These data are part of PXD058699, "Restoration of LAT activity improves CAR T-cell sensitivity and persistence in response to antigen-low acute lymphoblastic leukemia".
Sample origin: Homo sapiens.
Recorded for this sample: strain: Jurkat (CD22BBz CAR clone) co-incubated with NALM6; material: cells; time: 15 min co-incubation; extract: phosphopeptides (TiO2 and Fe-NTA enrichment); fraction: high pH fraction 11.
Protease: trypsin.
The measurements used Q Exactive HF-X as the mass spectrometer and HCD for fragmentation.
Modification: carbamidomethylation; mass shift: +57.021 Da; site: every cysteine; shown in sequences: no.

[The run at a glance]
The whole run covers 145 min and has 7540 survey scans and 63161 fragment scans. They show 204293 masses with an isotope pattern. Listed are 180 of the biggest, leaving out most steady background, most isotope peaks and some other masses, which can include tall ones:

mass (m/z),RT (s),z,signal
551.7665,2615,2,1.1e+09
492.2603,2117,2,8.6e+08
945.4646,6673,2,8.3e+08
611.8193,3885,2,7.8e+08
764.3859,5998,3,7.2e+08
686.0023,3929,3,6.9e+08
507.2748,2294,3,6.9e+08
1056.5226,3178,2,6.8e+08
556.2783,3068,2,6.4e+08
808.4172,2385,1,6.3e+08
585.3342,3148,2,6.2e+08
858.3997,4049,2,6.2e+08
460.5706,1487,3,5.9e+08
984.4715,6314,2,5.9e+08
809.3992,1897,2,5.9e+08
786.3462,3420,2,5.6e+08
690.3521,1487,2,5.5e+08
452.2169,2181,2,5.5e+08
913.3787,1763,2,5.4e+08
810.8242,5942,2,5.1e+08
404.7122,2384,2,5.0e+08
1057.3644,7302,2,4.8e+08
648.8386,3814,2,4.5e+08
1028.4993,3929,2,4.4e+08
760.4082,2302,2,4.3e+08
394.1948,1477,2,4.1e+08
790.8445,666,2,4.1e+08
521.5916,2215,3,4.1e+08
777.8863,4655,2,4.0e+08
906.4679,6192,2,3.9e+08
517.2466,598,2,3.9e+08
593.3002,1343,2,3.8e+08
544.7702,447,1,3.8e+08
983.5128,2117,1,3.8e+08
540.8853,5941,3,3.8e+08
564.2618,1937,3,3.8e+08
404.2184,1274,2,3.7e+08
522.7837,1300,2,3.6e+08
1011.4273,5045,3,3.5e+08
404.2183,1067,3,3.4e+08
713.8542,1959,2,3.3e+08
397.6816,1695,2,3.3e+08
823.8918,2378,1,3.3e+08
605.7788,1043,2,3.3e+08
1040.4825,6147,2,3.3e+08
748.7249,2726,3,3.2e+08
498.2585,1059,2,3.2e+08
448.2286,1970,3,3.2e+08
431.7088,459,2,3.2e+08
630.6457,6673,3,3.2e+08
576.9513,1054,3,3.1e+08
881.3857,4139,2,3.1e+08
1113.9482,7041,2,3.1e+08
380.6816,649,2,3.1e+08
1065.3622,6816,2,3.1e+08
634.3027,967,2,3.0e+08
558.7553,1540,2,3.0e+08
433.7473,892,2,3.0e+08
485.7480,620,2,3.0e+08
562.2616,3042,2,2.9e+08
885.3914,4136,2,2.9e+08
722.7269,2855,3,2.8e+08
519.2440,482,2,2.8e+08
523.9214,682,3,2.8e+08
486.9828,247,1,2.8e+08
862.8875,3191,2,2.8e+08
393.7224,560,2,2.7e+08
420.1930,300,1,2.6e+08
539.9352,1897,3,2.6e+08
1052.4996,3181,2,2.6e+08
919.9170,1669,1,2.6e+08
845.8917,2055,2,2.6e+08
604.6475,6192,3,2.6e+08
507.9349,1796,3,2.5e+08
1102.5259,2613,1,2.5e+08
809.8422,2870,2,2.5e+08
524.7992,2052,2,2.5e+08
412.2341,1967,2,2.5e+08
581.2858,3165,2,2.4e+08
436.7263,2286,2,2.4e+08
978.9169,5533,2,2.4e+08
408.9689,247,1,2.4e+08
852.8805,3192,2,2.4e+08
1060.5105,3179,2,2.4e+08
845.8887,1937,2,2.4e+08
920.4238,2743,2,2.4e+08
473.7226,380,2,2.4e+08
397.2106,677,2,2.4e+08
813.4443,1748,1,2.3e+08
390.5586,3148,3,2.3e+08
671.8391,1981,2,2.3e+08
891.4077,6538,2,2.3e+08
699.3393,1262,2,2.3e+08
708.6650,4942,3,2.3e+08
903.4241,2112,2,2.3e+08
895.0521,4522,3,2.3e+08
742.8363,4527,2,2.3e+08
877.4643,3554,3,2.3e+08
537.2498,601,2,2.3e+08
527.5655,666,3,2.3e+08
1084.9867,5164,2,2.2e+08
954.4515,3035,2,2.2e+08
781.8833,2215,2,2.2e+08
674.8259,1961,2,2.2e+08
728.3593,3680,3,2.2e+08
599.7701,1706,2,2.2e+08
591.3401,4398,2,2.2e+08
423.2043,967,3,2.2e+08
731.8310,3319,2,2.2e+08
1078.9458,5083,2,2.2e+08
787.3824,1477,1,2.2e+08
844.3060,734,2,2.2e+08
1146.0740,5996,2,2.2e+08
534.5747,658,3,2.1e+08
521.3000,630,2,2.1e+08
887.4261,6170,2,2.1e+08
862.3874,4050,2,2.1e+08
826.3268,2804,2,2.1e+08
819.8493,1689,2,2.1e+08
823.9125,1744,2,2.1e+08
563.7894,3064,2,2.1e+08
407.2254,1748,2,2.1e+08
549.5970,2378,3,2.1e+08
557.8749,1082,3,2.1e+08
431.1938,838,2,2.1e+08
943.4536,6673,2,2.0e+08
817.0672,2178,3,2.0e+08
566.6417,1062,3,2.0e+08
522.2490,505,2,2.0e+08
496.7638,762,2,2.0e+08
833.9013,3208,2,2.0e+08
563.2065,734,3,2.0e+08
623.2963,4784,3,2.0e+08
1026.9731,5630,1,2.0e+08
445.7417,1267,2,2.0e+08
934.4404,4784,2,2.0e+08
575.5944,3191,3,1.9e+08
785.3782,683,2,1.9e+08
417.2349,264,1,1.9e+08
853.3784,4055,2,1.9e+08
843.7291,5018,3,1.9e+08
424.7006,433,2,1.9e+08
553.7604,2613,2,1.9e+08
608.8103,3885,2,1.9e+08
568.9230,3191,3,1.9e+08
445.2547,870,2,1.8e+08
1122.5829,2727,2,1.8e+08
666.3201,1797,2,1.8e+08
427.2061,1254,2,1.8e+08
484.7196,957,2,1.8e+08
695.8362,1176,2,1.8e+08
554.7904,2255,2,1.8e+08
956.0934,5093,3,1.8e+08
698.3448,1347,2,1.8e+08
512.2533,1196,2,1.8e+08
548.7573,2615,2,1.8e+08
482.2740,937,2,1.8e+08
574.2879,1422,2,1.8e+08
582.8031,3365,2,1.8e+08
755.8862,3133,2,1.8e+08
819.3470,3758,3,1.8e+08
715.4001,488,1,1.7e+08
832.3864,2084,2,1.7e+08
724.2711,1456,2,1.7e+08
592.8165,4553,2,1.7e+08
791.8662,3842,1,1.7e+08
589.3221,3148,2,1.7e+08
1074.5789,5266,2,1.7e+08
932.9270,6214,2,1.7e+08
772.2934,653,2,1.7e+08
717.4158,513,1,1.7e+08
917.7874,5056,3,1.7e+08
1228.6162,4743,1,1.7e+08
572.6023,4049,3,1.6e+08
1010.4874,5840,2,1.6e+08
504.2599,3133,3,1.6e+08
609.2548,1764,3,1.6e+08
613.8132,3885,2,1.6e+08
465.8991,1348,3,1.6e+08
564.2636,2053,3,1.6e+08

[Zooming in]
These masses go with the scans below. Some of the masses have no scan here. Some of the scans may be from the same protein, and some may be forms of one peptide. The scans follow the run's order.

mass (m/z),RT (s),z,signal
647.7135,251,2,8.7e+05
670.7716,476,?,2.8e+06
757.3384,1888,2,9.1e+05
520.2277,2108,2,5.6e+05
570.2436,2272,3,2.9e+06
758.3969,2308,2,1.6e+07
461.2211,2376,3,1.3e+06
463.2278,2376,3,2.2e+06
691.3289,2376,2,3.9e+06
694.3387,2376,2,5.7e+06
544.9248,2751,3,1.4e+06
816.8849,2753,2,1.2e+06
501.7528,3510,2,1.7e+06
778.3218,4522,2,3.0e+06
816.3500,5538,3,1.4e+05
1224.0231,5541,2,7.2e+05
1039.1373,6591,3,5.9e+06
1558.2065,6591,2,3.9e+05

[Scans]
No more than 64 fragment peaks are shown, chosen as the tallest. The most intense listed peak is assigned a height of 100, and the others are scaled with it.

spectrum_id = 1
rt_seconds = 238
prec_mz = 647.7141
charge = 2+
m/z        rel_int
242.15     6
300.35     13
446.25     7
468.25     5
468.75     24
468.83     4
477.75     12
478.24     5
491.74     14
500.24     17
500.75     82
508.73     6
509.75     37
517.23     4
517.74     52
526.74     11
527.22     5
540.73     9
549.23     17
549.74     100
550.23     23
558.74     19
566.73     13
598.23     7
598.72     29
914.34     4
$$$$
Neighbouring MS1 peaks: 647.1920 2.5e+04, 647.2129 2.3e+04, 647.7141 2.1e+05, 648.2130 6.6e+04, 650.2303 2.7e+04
Suggested sequence: none found

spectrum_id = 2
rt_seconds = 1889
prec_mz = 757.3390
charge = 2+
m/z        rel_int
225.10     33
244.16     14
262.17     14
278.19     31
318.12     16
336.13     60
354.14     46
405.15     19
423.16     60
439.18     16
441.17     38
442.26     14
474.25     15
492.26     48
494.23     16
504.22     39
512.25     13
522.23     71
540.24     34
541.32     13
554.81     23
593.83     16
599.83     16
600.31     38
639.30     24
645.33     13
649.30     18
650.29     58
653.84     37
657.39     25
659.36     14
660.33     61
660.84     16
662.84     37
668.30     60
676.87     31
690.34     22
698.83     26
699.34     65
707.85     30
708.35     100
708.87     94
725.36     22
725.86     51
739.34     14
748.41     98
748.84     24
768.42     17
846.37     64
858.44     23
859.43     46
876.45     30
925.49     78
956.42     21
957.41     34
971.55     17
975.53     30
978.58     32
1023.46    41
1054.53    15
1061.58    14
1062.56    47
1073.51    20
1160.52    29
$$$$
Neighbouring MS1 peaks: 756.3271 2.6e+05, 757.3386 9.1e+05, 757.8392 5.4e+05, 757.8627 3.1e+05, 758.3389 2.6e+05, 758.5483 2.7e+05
Suggested sequence: ESHSVQPTCS(ph)AVK(+4) - 0.65; alternatively ESHSVQPT(ph)CSAVK(+4) - 0.20
Positional isomers that this scan does not fully resolve.
Labelled peaks (top candidate): 846.37 [y7+], 1073.51 [y9+], 1160.52 [y10+], 649.30 [y11++], 354.14 [b3+], 441.17 [b4+], 540.24 [b5+], 668.30 [b6+], 876.45 [y8-H3PO4+], 956.42 [y8-H2O+], 957.41 [y8-NH3+], 975.53 [y9-H3PO4+], 1062.56 [y10-H3PO4+], 600.31 [y11-H3PO4++], 336.13 [b3-H2O+], 423.16 [b4-H2O+], 522.23 [b5-H2O+], 650.29 [b6-H2O+], 512.25 [a5+], 708.35 [precursor-H3PO4++], 225.10 [int(SH)]

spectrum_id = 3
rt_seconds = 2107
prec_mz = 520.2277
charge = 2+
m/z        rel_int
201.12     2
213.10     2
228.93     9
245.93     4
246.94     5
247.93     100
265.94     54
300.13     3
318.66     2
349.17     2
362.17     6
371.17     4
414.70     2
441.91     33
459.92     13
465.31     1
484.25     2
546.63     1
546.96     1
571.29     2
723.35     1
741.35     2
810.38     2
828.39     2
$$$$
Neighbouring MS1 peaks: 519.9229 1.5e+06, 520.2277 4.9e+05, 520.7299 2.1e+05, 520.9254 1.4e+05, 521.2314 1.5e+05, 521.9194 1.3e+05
Suggested sequence: LSS(ph)TSLASGH - 0.60; alternatively LSST(ph)SLASGH - 0.15; alternatively LS(ph)STSLASGH - 0.10
Positional isomers that this scan does not fully resolve.
Labelled peaks (top candidate): 213.10 [y2+], 300.13 [y3+], 371.17 [y4+], 484.25 [y5+], 571.29 [y6+], 201.12 [b2+], 741.35 [y8-H3PO4+], 828.39 [y9-H3PO4+], 414.70 [y9-H3PO4++]

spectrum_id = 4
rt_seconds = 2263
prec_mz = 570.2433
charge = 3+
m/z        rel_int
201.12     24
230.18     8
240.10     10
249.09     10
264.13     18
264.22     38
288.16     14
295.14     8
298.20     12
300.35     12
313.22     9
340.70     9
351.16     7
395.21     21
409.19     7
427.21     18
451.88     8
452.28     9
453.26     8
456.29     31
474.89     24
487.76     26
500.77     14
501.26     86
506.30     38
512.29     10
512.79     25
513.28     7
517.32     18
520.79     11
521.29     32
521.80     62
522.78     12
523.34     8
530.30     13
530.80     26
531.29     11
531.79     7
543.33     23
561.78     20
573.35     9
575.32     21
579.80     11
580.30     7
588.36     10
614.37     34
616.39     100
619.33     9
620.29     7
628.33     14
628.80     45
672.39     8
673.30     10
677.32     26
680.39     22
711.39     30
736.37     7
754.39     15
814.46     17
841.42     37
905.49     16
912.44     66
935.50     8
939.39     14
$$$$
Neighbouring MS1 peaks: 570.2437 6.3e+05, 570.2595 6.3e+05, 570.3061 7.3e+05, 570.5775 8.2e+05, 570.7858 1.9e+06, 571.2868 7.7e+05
Suggested sequence: TSS(ph)PPSS(ph)PQHSPALR - 0.55; alternatively TS(ph)SPPSS(ph)PQHSPALR - 0.20; alternatively T(ph)SSPPSS(ph)PQHSPALR - 0.20
Positional isomers that this scan does not fully resolve.
Labelled peaks (top candidate): 456.29 [y4+], 543.33 [y5+], 680.39 [y6+], 340.70 [y6++], 905.49 [y8+], 453.26 [y8++], 628.80 [y11++], 677.32 [y12++], 451.88 [y12+++], 487.76 [y9-H3PO4++], 579.80 [y11-H3PO4++], 620.29 [y11-NH3++], 628.33 [y12-H3PO4++]

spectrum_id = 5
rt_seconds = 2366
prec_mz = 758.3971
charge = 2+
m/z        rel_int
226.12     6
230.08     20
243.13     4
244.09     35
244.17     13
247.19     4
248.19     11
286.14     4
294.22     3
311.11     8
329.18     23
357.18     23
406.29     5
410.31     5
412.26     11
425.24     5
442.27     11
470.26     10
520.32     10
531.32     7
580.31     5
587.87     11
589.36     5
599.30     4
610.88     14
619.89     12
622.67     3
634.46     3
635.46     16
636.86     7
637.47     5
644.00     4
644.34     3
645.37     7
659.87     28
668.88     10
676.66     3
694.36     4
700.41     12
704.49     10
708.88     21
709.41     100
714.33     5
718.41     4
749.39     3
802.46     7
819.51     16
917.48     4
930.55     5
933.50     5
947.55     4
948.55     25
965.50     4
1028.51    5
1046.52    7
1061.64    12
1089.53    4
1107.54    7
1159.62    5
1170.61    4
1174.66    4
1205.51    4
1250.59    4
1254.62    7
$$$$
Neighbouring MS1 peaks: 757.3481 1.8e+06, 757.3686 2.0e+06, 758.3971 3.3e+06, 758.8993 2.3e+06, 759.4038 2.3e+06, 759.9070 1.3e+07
Suggested sequence: ENLLALNTHS(ph)R(+6)R(+6) - 0.25; alternatively ENLLALNT(ph)HSR(+6)R(+6) - 0.05
Positional isomers that this scan does not fully resolve.
Labelled peaks (top candidate): 1046.52 [y8+], 1159.62 [y9+], 580.31 [y9++], 636.86 [y10++], 244.09 [b2+], 357.18 [b3+], 470.26 [b4+], 948.55 [y8-H3PO4+], 1028.51 [y8-H2O+], 1061.64 [y9-H3PO4+], 531.32 [y9-H3PO4++], 587.87 [y10-H3PO4++], 329.18 [a3+], 442.27 [a4+], 709.41 [precursor-H3PO4++], 749.39 [precursor-H2O++], 412.26 [int(NLLA)]

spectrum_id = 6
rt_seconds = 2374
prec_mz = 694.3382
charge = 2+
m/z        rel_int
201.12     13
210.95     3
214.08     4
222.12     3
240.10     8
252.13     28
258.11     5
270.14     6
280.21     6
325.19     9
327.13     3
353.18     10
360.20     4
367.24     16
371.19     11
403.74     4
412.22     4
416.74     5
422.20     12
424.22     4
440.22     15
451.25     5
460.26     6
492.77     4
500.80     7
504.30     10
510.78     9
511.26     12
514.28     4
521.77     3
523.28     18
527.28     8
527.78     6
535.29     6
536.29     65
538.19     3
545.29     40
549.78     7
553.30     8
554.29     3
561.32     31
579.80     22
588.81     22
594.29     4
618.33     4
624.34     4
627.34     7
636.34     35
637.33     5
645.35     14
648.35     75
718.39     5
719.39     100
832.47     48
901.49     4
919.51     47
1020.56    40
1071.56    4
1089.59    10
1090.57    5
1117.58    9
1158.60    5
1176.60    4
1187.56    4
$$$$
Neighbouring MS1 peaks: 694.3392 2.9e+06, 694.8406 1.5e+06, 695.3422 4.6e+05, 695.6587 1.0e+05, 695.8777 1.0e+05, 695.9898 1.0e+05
Suggested sequence: LSS(ph)TSLASGHSVR(+6) - 0.99
Labelled peaks: 280.21 [y2+], 367.24 [y3+], 504.30 [y4+], 561.32 [y5+], 648.35 [y6+], 719.39 [y7+], 360.20 [y7++], 832.47 [y8+], 416.74 [y8++], 919.51 [y9+], 460.26 [y9++], 1020.56 [y10+], 510.78 [y10++], 1187.56 [y11+], 594.29 [y11++], 201.12 [b2+], 901.49 [y9-H2O+], 451.25 [y9-H2O++], 545.29 [y11-H3PO4++], 1176.60 [y12-H3PO4+], 588.81 [y12-H3PO4++], 270.14 [b3-H3PO4+], 371.19 [b4-H3PO4+], 538.19 [b5-H2O+], 645.35 [precursor-H3PO4++]

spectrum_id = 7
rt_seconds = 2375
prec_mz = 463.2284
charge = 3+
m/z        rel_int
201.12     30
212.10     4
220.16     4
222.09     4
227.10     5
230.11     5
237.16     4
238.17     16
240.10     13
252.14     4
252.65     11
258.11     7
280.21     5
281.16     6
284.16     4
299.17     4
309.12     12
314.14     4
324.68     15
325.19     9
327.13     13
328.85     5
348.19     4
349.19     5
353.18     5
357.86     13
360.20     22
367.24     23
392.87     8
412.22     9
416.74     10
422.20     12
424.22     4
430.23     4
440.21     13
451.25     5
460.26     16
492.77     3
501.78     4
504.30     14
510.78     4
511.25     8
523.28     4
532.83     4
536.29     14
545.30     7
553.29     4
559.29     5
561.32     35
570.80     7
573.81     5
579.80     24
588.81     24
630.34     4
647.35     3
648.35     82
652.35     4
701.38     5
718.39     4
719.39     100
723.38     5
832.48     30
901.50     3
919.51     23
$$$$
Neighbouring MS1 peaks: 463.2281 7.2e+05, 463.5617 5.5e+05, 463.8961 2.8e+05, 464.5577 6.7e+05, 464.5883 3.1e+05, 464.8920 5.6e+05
Same neutral mass as scan 6, in a different charge state and at about the same time. The peaks in common include scan 6's y6+, y7+, y7++, y8+, y8++, y9+, y9++ and y10++.
Suggested sequence: LSS(ph)TSLASGHSVR(+6) - 0.90
Labelled peaks: 280.21 [y2+], 367.24 [y3+], 504.30 [y4+], 252.65 [y4++], 561.32 [y5+], 281.16 [y5++], 648.35 [y6+], 324.68 [y6++], 719.39 [y7+], 360.20 [y7++], 832.48 [y8+], 416.74 [y8++], 919.51 [y9+], 460.26 [y9++], 510.78 [y10++], 201.12 [b2+], 630.34 [y6-H2O+], 701.38 [y7-H2O+], 901.50 [y9-H2O+], 451.25 [y9-H2O++], 501.78 [y10-H2O++], 545.30 [y11-H3PO4++], 588.81 [y12-H3PO4++]

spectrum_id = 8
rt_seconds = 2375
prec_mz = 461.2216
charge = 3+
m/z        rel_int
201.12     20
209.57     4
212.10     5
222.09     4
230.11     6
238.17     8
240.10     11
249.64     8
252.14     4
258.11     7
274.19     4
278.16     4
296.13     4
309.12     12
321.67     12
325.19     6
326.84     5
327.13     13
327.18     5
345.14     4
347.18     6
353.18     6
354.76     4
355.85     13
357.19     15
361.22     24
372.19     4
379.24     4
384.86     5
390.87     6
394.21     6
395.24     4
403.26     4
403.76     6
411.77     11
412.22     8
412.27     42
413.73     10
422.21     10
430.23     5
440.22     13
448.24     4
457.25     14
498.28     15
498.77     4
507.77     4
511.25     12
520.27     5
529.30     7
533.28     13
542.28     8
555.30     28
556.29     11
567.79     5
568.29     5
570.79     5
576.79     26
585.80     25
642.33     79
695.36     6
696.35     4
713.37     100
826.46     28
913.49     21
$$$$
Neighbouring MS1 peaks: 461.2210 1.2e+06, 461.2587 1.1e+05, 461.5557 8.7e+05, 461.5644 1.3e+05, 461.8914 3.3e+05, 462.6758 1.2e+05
Compared with scan 6, the neutral mass is about 6.02 Da lighter. Shared peaks include scan 6's b2+. Shifted by that mass: scan 6's y2+ to 274.19, y3+ to 361.22, y4+ to 498.28, y5+ to 555.30, y6+ to 642.33.
Suggested sequence: LSS(ph)TSLASGHSVR - 0.90; alternatively LSST(ph)SLASGHSVR - 0.05
Positional isomers that this scan does not fully resolve.
Labelled peaks (top candidate): 274.19 [y2+], 361.22 [y3+], 498.28 [y4+], 249.64 [y4++], 555.30 [y5+], 278.16 [y5++], 642.33 [y6+], 321.67 [y6++], 713.37 [y7+], 357.19 [y7++], 826.46 [y8+], 413.73 [y8++], 913.49 [y9+], 457.25 [y9++], 507.77 [y10++], 201.12 [b2+], 695.36 [y7-H2O+], 448.24 [y9-H2O++], 498.77 [y10-H2O++], 542.28 [y11-H3PO4++], 585.80 [y12-H3PO4++]

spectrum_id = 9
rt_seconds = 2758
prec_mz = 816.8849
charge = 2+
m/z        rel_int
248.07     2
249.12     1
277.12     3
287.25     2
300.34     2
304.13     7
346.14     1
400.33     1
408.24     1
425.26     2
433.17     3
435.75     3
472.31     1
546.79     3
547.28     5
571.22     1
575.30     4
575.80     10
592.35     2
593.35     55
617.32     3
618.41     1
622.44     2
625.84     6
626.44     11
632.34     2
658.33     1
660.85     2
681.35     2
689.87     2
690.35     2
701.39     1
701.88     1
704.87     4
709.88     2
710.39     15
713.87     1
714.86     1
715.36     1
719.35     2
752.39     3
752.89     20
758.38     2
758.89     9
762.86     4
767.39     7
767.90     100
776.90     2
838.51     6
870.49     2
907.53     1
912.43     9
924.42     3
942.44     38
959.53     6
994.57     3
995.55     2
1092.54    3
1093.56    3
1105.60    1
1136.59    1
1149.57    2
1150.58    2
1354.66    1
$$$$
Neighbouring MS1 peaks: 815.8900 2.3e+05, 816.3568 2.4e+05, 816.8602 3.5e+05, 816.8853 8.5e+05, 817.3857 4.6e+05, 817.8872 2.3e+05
Suggested sequence: SS(ph)QPPADR(+6)DPAPFR(+6) - 0.50; alternatively S(ph)SQPPADR(+6)DPAPFR(+6) - 0.30
Positional isomers that this scan does not fully resolve.
Labelled peaks (top candidate): 425.26 [y3+], 593.35 [y5+], 435.75 [y7++], 625.84 [y11++], 689.87 [y12++], 408.24 [y3-NH3+], 1136.59 [y10-NH3+], 617.32 [y11-NH3++], 681.35 [y12-NH3++], 942.44 [b9-H3PO4+], 1354.66 [b13-H3PO4+], 767.90 [precursor-H3PO4++], 658.33 [int(PPADR(+6)D)]

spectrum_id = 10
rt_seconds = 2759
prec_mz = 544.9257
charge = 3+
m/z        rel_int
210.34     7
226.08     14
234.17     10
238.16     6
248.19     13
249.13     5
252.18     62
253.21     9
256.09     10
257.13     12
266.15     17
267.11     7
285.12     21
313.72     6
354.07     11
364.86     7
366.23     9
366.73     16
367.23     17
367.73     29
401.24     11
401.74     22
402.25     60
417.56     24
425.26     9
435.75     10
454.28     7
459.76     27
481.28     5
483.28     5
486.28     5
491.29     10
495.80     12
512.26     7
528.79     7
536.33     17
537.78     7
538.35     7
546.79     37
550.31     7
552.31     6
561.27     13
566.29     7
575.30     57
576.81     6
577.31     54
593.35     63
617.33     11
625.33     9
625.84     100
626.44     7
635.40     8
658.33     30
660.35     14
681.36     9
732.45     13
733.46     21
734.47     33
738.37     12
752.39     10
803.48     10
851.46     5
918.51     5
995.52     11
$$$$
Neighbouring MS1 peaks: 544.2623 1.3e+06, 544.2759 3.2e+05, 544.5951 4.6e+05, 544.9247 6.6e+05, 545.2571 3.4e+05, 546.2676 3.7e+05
Suggested sequence: SS(ph)QPPADR(+6)DPAPFR(+6) - 0.50; alternatively S(ph)SQPPADR(+6)DPAPFR(+6) - 0.40
Positional isomers that this scan does not fully resolve.
Labelled peaks (top candidate): 425.26 [y3+], 593.35 [y5+], 435.75 [y7++], 528.79 [y9++], 577.31 [y10++], 625.84 [y11++], 417.56 [y11+++], 617.33 [y11-NH3++], 681.36 [y12-NH3++], 285.12 [b3-H3PO4+], 512.26 [precursor-H3PO4+++], 266.15 [int(PPA)], 561.27 [int(PADR(+6)D)], 658.33 [int(PPADR(+6)D)]

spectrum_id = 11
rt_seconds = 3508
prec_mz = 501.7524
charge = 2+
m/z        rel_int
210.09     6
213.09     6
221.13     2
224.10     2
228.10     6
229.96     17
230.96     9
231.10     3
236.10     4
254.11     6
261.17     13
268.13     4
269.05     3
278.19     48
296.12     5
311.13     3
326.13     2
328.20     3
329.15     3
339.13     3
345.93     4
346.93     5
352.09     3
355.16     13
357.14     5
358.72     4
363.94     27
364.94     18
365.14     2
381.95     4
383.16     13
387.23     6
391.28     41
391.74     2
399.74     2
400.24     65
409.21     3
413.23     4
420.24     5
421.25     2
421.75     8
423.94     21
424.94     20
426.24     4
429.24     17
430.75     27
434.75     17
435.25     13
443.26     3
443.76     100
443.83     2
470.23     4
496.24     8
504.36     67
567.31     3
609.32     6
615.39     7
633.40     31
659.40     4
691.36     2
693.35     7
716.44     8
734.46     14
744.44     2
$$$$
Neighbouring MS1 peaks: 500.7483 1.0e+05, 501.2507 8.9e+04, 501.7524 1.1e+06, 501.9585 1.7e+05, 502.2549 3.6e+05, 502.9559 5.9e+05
Suggested sequence: S(ph)TTELLPR(+6) - 0.65; alternatively ST(ph)TELLPR(+6) - 0.30
Positional isomers that this scan does not fully resolve.
Labelled peaks (top candidate): 278.19 [y2+], 391.28 [y3+], 504.36 [y4+], 633.40 [y5+], 734.46 [y6+], 269.05 [b2+], 261.17 [y2-NH3+], 615.39 [y5-H2O+], 716.44 [y6-H2O+], 358.72 [y6-H2O++], 352.09 [b3-H2O+]

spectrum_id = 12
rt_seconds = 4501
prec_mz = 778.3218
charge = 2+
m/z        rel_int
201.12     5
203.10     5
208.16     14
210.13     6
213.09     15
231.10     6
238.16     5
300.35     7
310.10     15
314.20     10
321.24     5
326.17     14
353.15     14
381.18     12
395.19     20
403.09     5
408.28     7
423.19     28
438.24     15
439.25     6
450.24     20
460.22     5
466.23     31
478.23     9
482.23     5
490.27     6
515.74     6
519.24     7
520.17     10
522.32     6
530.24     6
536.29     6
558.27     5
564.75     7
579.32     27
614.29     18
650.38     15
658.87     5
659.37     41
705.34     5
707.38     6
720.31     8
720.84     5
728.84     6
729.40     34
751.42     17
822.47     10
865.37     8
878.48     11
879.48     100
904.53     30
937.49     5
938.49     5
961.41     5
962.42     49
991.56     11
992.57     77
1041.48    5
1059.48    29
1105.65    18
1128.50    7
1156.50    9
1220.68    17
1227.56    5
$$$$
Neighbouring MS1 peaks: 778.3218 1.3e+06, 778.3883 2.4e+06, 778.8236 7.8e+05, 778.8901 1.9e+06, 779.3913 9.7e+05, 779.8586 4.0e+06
Suggested sequence: ETVS(ph)PPCFDEYK(+4) - 0.99
Labelled peaks: 314.20 [y2+], 558.27 [y4+], 705.34 [y5+], 865.37 [y6+], 962.42 [y7+], 1059.48 [y8+], 530.24 [y8++], 231.10 [b2+], 1128.50 [y9-H3PO4+], 564.75 [y9-H3PO4++], 1227.56 [y10-H3PO4+], 614.29 [y10-H3PO4++], 213.09 [b2-H2O+], 203.10 [a2+]

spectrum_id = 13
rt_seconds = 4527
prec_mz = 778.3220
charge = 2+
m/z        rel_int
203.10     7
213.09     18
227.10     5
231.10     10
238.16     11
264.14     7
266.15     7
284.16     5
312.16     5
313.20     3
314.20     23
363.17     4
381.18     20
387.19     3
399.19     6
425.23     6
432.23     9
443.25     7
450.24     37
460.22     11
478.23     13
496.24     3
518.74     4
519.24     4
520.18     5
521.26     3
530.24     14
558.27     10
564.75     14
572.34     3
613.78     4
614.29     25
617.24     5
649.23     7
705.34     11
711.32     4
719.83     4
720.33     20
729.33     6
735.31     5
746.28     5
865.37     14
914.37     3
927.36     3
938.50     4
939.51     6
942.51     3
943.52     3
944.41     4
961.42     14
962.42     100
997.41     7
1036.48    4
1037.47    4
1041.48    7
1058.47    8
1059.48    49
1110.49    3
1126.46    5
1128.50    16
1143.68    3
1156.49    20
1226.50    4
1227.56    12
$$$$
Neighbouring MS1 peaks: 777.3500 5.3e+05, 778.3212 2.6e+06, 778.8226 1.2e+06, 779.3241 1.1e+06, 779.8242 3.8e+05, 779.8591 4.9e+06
The same precursor as scan 12 and at about the same time. The peaks in common include that scan's b2+, y2+, y4+, y5+, y6+, y7+, y8+ and y8++.
Suggested sequence: ETVS(ph)PPCFDEYK(+4) - 0.99
Labelled peaks: 314.20 [y2+], 443.25 [y3+], 558.27 [y4+], 705.34 [y5+], 865.37 [y6+], 962.42 [y7+], 1059.48 [y8+], 530.24 [y8++], 231.10 [b2+], 425.23 [y3-H2O+], 944.41 [y7-H2O+], 1041.48 [y8-H2O+], 1128.50 [y9-H3PO4+], 564.75 [y9-H3PO4++], 1227.56 [y10-H3PO4+], 614.29 [y10-H3PO4++], 213.09 [b2-H2O+], 312.16 [b3-H2O+], 399.19 [b4-H3PO4+], 496.24 [b5-H3PO4+], 203.10 [a2+], 729.33 [precursor-H3PO4++], 617.24 [int(PPCFD)], 649.23 [int(PCFDE)]

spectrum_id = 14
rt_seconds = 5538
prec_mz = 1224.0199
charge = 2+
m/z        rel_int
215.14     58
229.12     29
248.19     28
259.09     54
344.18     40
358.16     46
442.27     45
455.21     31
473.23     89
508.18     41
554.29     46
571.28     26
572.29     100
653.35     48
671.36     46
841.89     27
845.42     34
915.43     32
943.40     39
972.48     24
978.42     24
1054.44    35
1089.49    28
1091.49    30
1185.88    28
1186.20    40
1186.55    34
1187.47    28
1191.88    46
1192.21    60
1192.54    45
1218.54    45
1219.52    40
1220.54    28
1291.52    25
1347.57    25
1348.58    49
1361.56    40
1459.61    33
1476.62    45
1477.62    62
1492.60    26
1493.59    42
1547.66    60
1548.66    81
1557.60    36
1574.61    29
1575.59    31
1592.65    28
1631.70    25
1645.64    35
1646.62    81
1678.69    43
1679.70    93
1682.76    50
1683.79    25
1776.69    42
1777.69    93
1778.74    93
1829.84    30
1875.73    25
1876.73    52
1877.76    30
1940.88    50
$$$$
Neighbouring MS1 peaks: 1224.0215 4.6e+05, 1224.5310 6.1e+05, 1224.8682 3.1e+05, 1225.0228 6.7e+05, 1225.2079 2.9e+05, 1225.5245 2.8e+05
Suggested sequence: TLEEVVMAEEEDEGTDR(+6)PGS(ph)PA - 0.98
Labelled peaks: 508.18 [y5+], 943.40 [y9+], 1187.47 [y11+], 1574.61 [y14+], 1645.64 [y15+], 215.14 [b2+], 344.18 [b3+], 473.23 [b4+], 572.29 [b5+], 671.36 [b6+], 845.42 [y9-H3PO4+], 1054.44 [y10-H2O+], 1089.49 [y11-H3PO4+], 1218.54 [y12-H3PO4+], 1347.57 [y13-H3PO4+], 1476.62 [y14-H3PO4+], 1547.66 [y15-H3PO4+], 1678.69 [y16-H3PO4+], 455.21 [b4-H2O+], 554.29 [b5-H2O+], 653.35 [b6-H2O+], 358.16 [int(EEV)], 1477.62 [y14-H3PO4+ isotope], 1548.66 [y15-H3PO4+ isotope]

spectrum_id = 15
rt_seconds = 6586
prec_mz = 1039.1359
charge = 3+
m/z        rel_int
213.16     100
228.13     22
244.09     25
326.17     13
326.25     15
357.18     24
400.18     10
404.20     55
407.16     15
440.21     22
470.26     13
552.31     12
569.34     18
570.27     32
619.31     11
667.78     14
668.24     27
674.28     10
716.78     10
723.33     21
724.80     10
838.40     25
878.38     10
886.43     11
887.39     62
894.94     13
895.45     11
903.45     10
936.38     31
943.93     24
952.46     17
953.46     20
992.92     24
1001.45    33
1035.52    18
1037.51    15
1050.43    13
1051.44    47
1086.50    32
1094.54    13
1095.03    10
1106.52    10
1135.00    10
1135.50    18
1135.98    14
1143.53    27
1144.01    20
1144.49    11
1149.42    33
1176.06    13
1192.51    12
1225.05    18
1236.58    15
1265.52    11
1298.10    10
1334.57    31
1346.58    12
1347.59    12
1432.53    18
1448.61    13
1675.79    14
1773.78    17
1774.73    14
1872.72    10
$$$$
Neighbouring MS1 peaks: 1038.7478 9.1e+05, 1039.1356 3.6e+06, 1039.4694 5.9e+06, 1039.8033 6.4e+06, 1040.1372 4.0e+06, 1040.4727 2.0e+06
Suggested sequence: VLLNEYNGIDLPVENPADGTRS(ph)PS(ph)PCK - 0.90; alternatively VLLNEYNGIDLPVENPADGT(ph)RSPS(ph)PCK - 0.10
Positional isomers that this scan does not fully resolve.
Labelled peaks (top candidate): 404.20 [y3+], 668.24 [y5+], 1149.42 [y9+], 1432.53 [y12+], 716.78 [y12++], 936.38 [y16++], 992.92 [y17++], 1050.43 [y18++], 1135.50 [y20++], 1192.51 [y21++], 213.16 [b2+], 326.25 [b3+], 569.34 [b5+], 903.45 [b8+], 570.27 [y5-H3PO4+], 1051.44 [y9-H3PO4+], 1334.57 [y12-H3PO4+], 667.78 [y12-H3PO4++], 1448.61 [y13-H3PO4+], 724.80 [y13-H3PO4++], 1773.78 [y16-H3PO4+], 887.39 [y16-H3PO4++], 943.93 [y17-H3PO4++], 1001.45 [y18-H3PO4++], 1086.50 [y20-H3PO4++], 1143.53 [y21-H3PO4++], 1225.05 [y22-H3PO4++], 1265.52 [y22-NH3++], 1346.58 [y24-H3PO4++], 552.31 [b5-NH3+], 886.43 [b8-NH3+], 1347.59 [b24-H2O++], 228.13 [int(LN)], 244.09 [int(NE)], 326.17 [int(DLP)], 357.18 [int(LNE)], 400.18 [int(NGID)], 407.16 [int(NEY)], 440.21 [int(PVEN)], 470.26 [int(LLNE)]

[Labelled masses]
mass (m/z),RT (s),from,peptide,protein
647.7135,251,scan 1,unknown,-
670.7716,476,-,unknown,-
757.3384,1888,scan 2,ESHSVQPTCS(ph)AVK(+4) (site uncertain),PRDM2
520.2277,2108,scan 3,LSS(ph)TSLASGH (site uncertain),PRKD2
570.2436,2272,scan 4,TSS(ph)PPSS(ph)PQHSPALR (site uncertain),PRDM2
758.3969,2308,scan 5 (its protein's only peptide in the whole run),ENLLALNTHS(ph)R(+6)R(+6) (only a guess),"ATXN8OS, if the peptide is right (rests on one peptide)"
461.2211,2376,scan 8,LSS(ph)TSLASGHSVR (site uncertain),PRKD2
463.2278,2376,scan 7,LSS(ph)TSLASGHSVR(+6),PRKD2
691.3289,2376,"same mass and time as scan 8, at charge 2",LSS(ph)TSLASGHSVR (site uncertain),PRKD2
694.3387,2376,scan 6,LSS(ph)TSLASGHSVR(+6),PRKD2
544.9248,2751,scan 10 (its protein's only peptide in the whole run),SS(ph)QPPADR(+6)DPAPFR(+6) (site uncertain),CPSF1 (rests on one peptide)
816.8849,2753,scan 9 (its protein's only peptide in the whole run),SS(ph)QPPADR(+6)DPAPFR(+6) (uncertain),"CPSF1, if the peptide is right (rests on one peptide)"
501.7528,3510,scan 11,S(ph)TTELLPR(+6) (site uncertain),PRKD2
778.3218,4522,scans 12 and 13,ETVS(ph)PPCFDEYK(+4),PRDM2
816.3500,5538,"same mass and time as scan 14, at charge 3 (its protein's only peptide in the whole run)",TLEEVVMAEEEDEGTDR(+6)PGS(ph)PA,SAC3D1 (rests on one peptide)
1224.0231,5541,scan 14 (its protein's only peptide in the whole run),TLEEVVMAEEEDEGTDR(+6)PGS(ph)PA,SAC3D1 (rests on one peptide)
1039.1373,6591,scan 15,VLLNEYNGIDLPVENPADGTRS(ph)PS(ph)PCK (site uncertain),PRDM2
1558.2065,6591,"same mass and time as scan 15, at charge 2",VLLNEYNGIDLPVENPADGTRS(ph)PS(ph)PCK (site uncertain),PRDM2

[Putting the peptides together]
- Scans 2, 4, 12, 13 and 15: 4 peptides of PR domain zinc finger protein 2 (PRDM2, Q13029). These scans cover residues 737-751, 793-804, 867-879 and 891-917 of its 1718 residues.
- Scans 3, 6, 7, 8 and 11: 3 peptides of Serine/threonine-protein kinase D2 (PRKD2, Q9BZL6). These scans cover residues 196-208 and 225-232 of its 878 residues.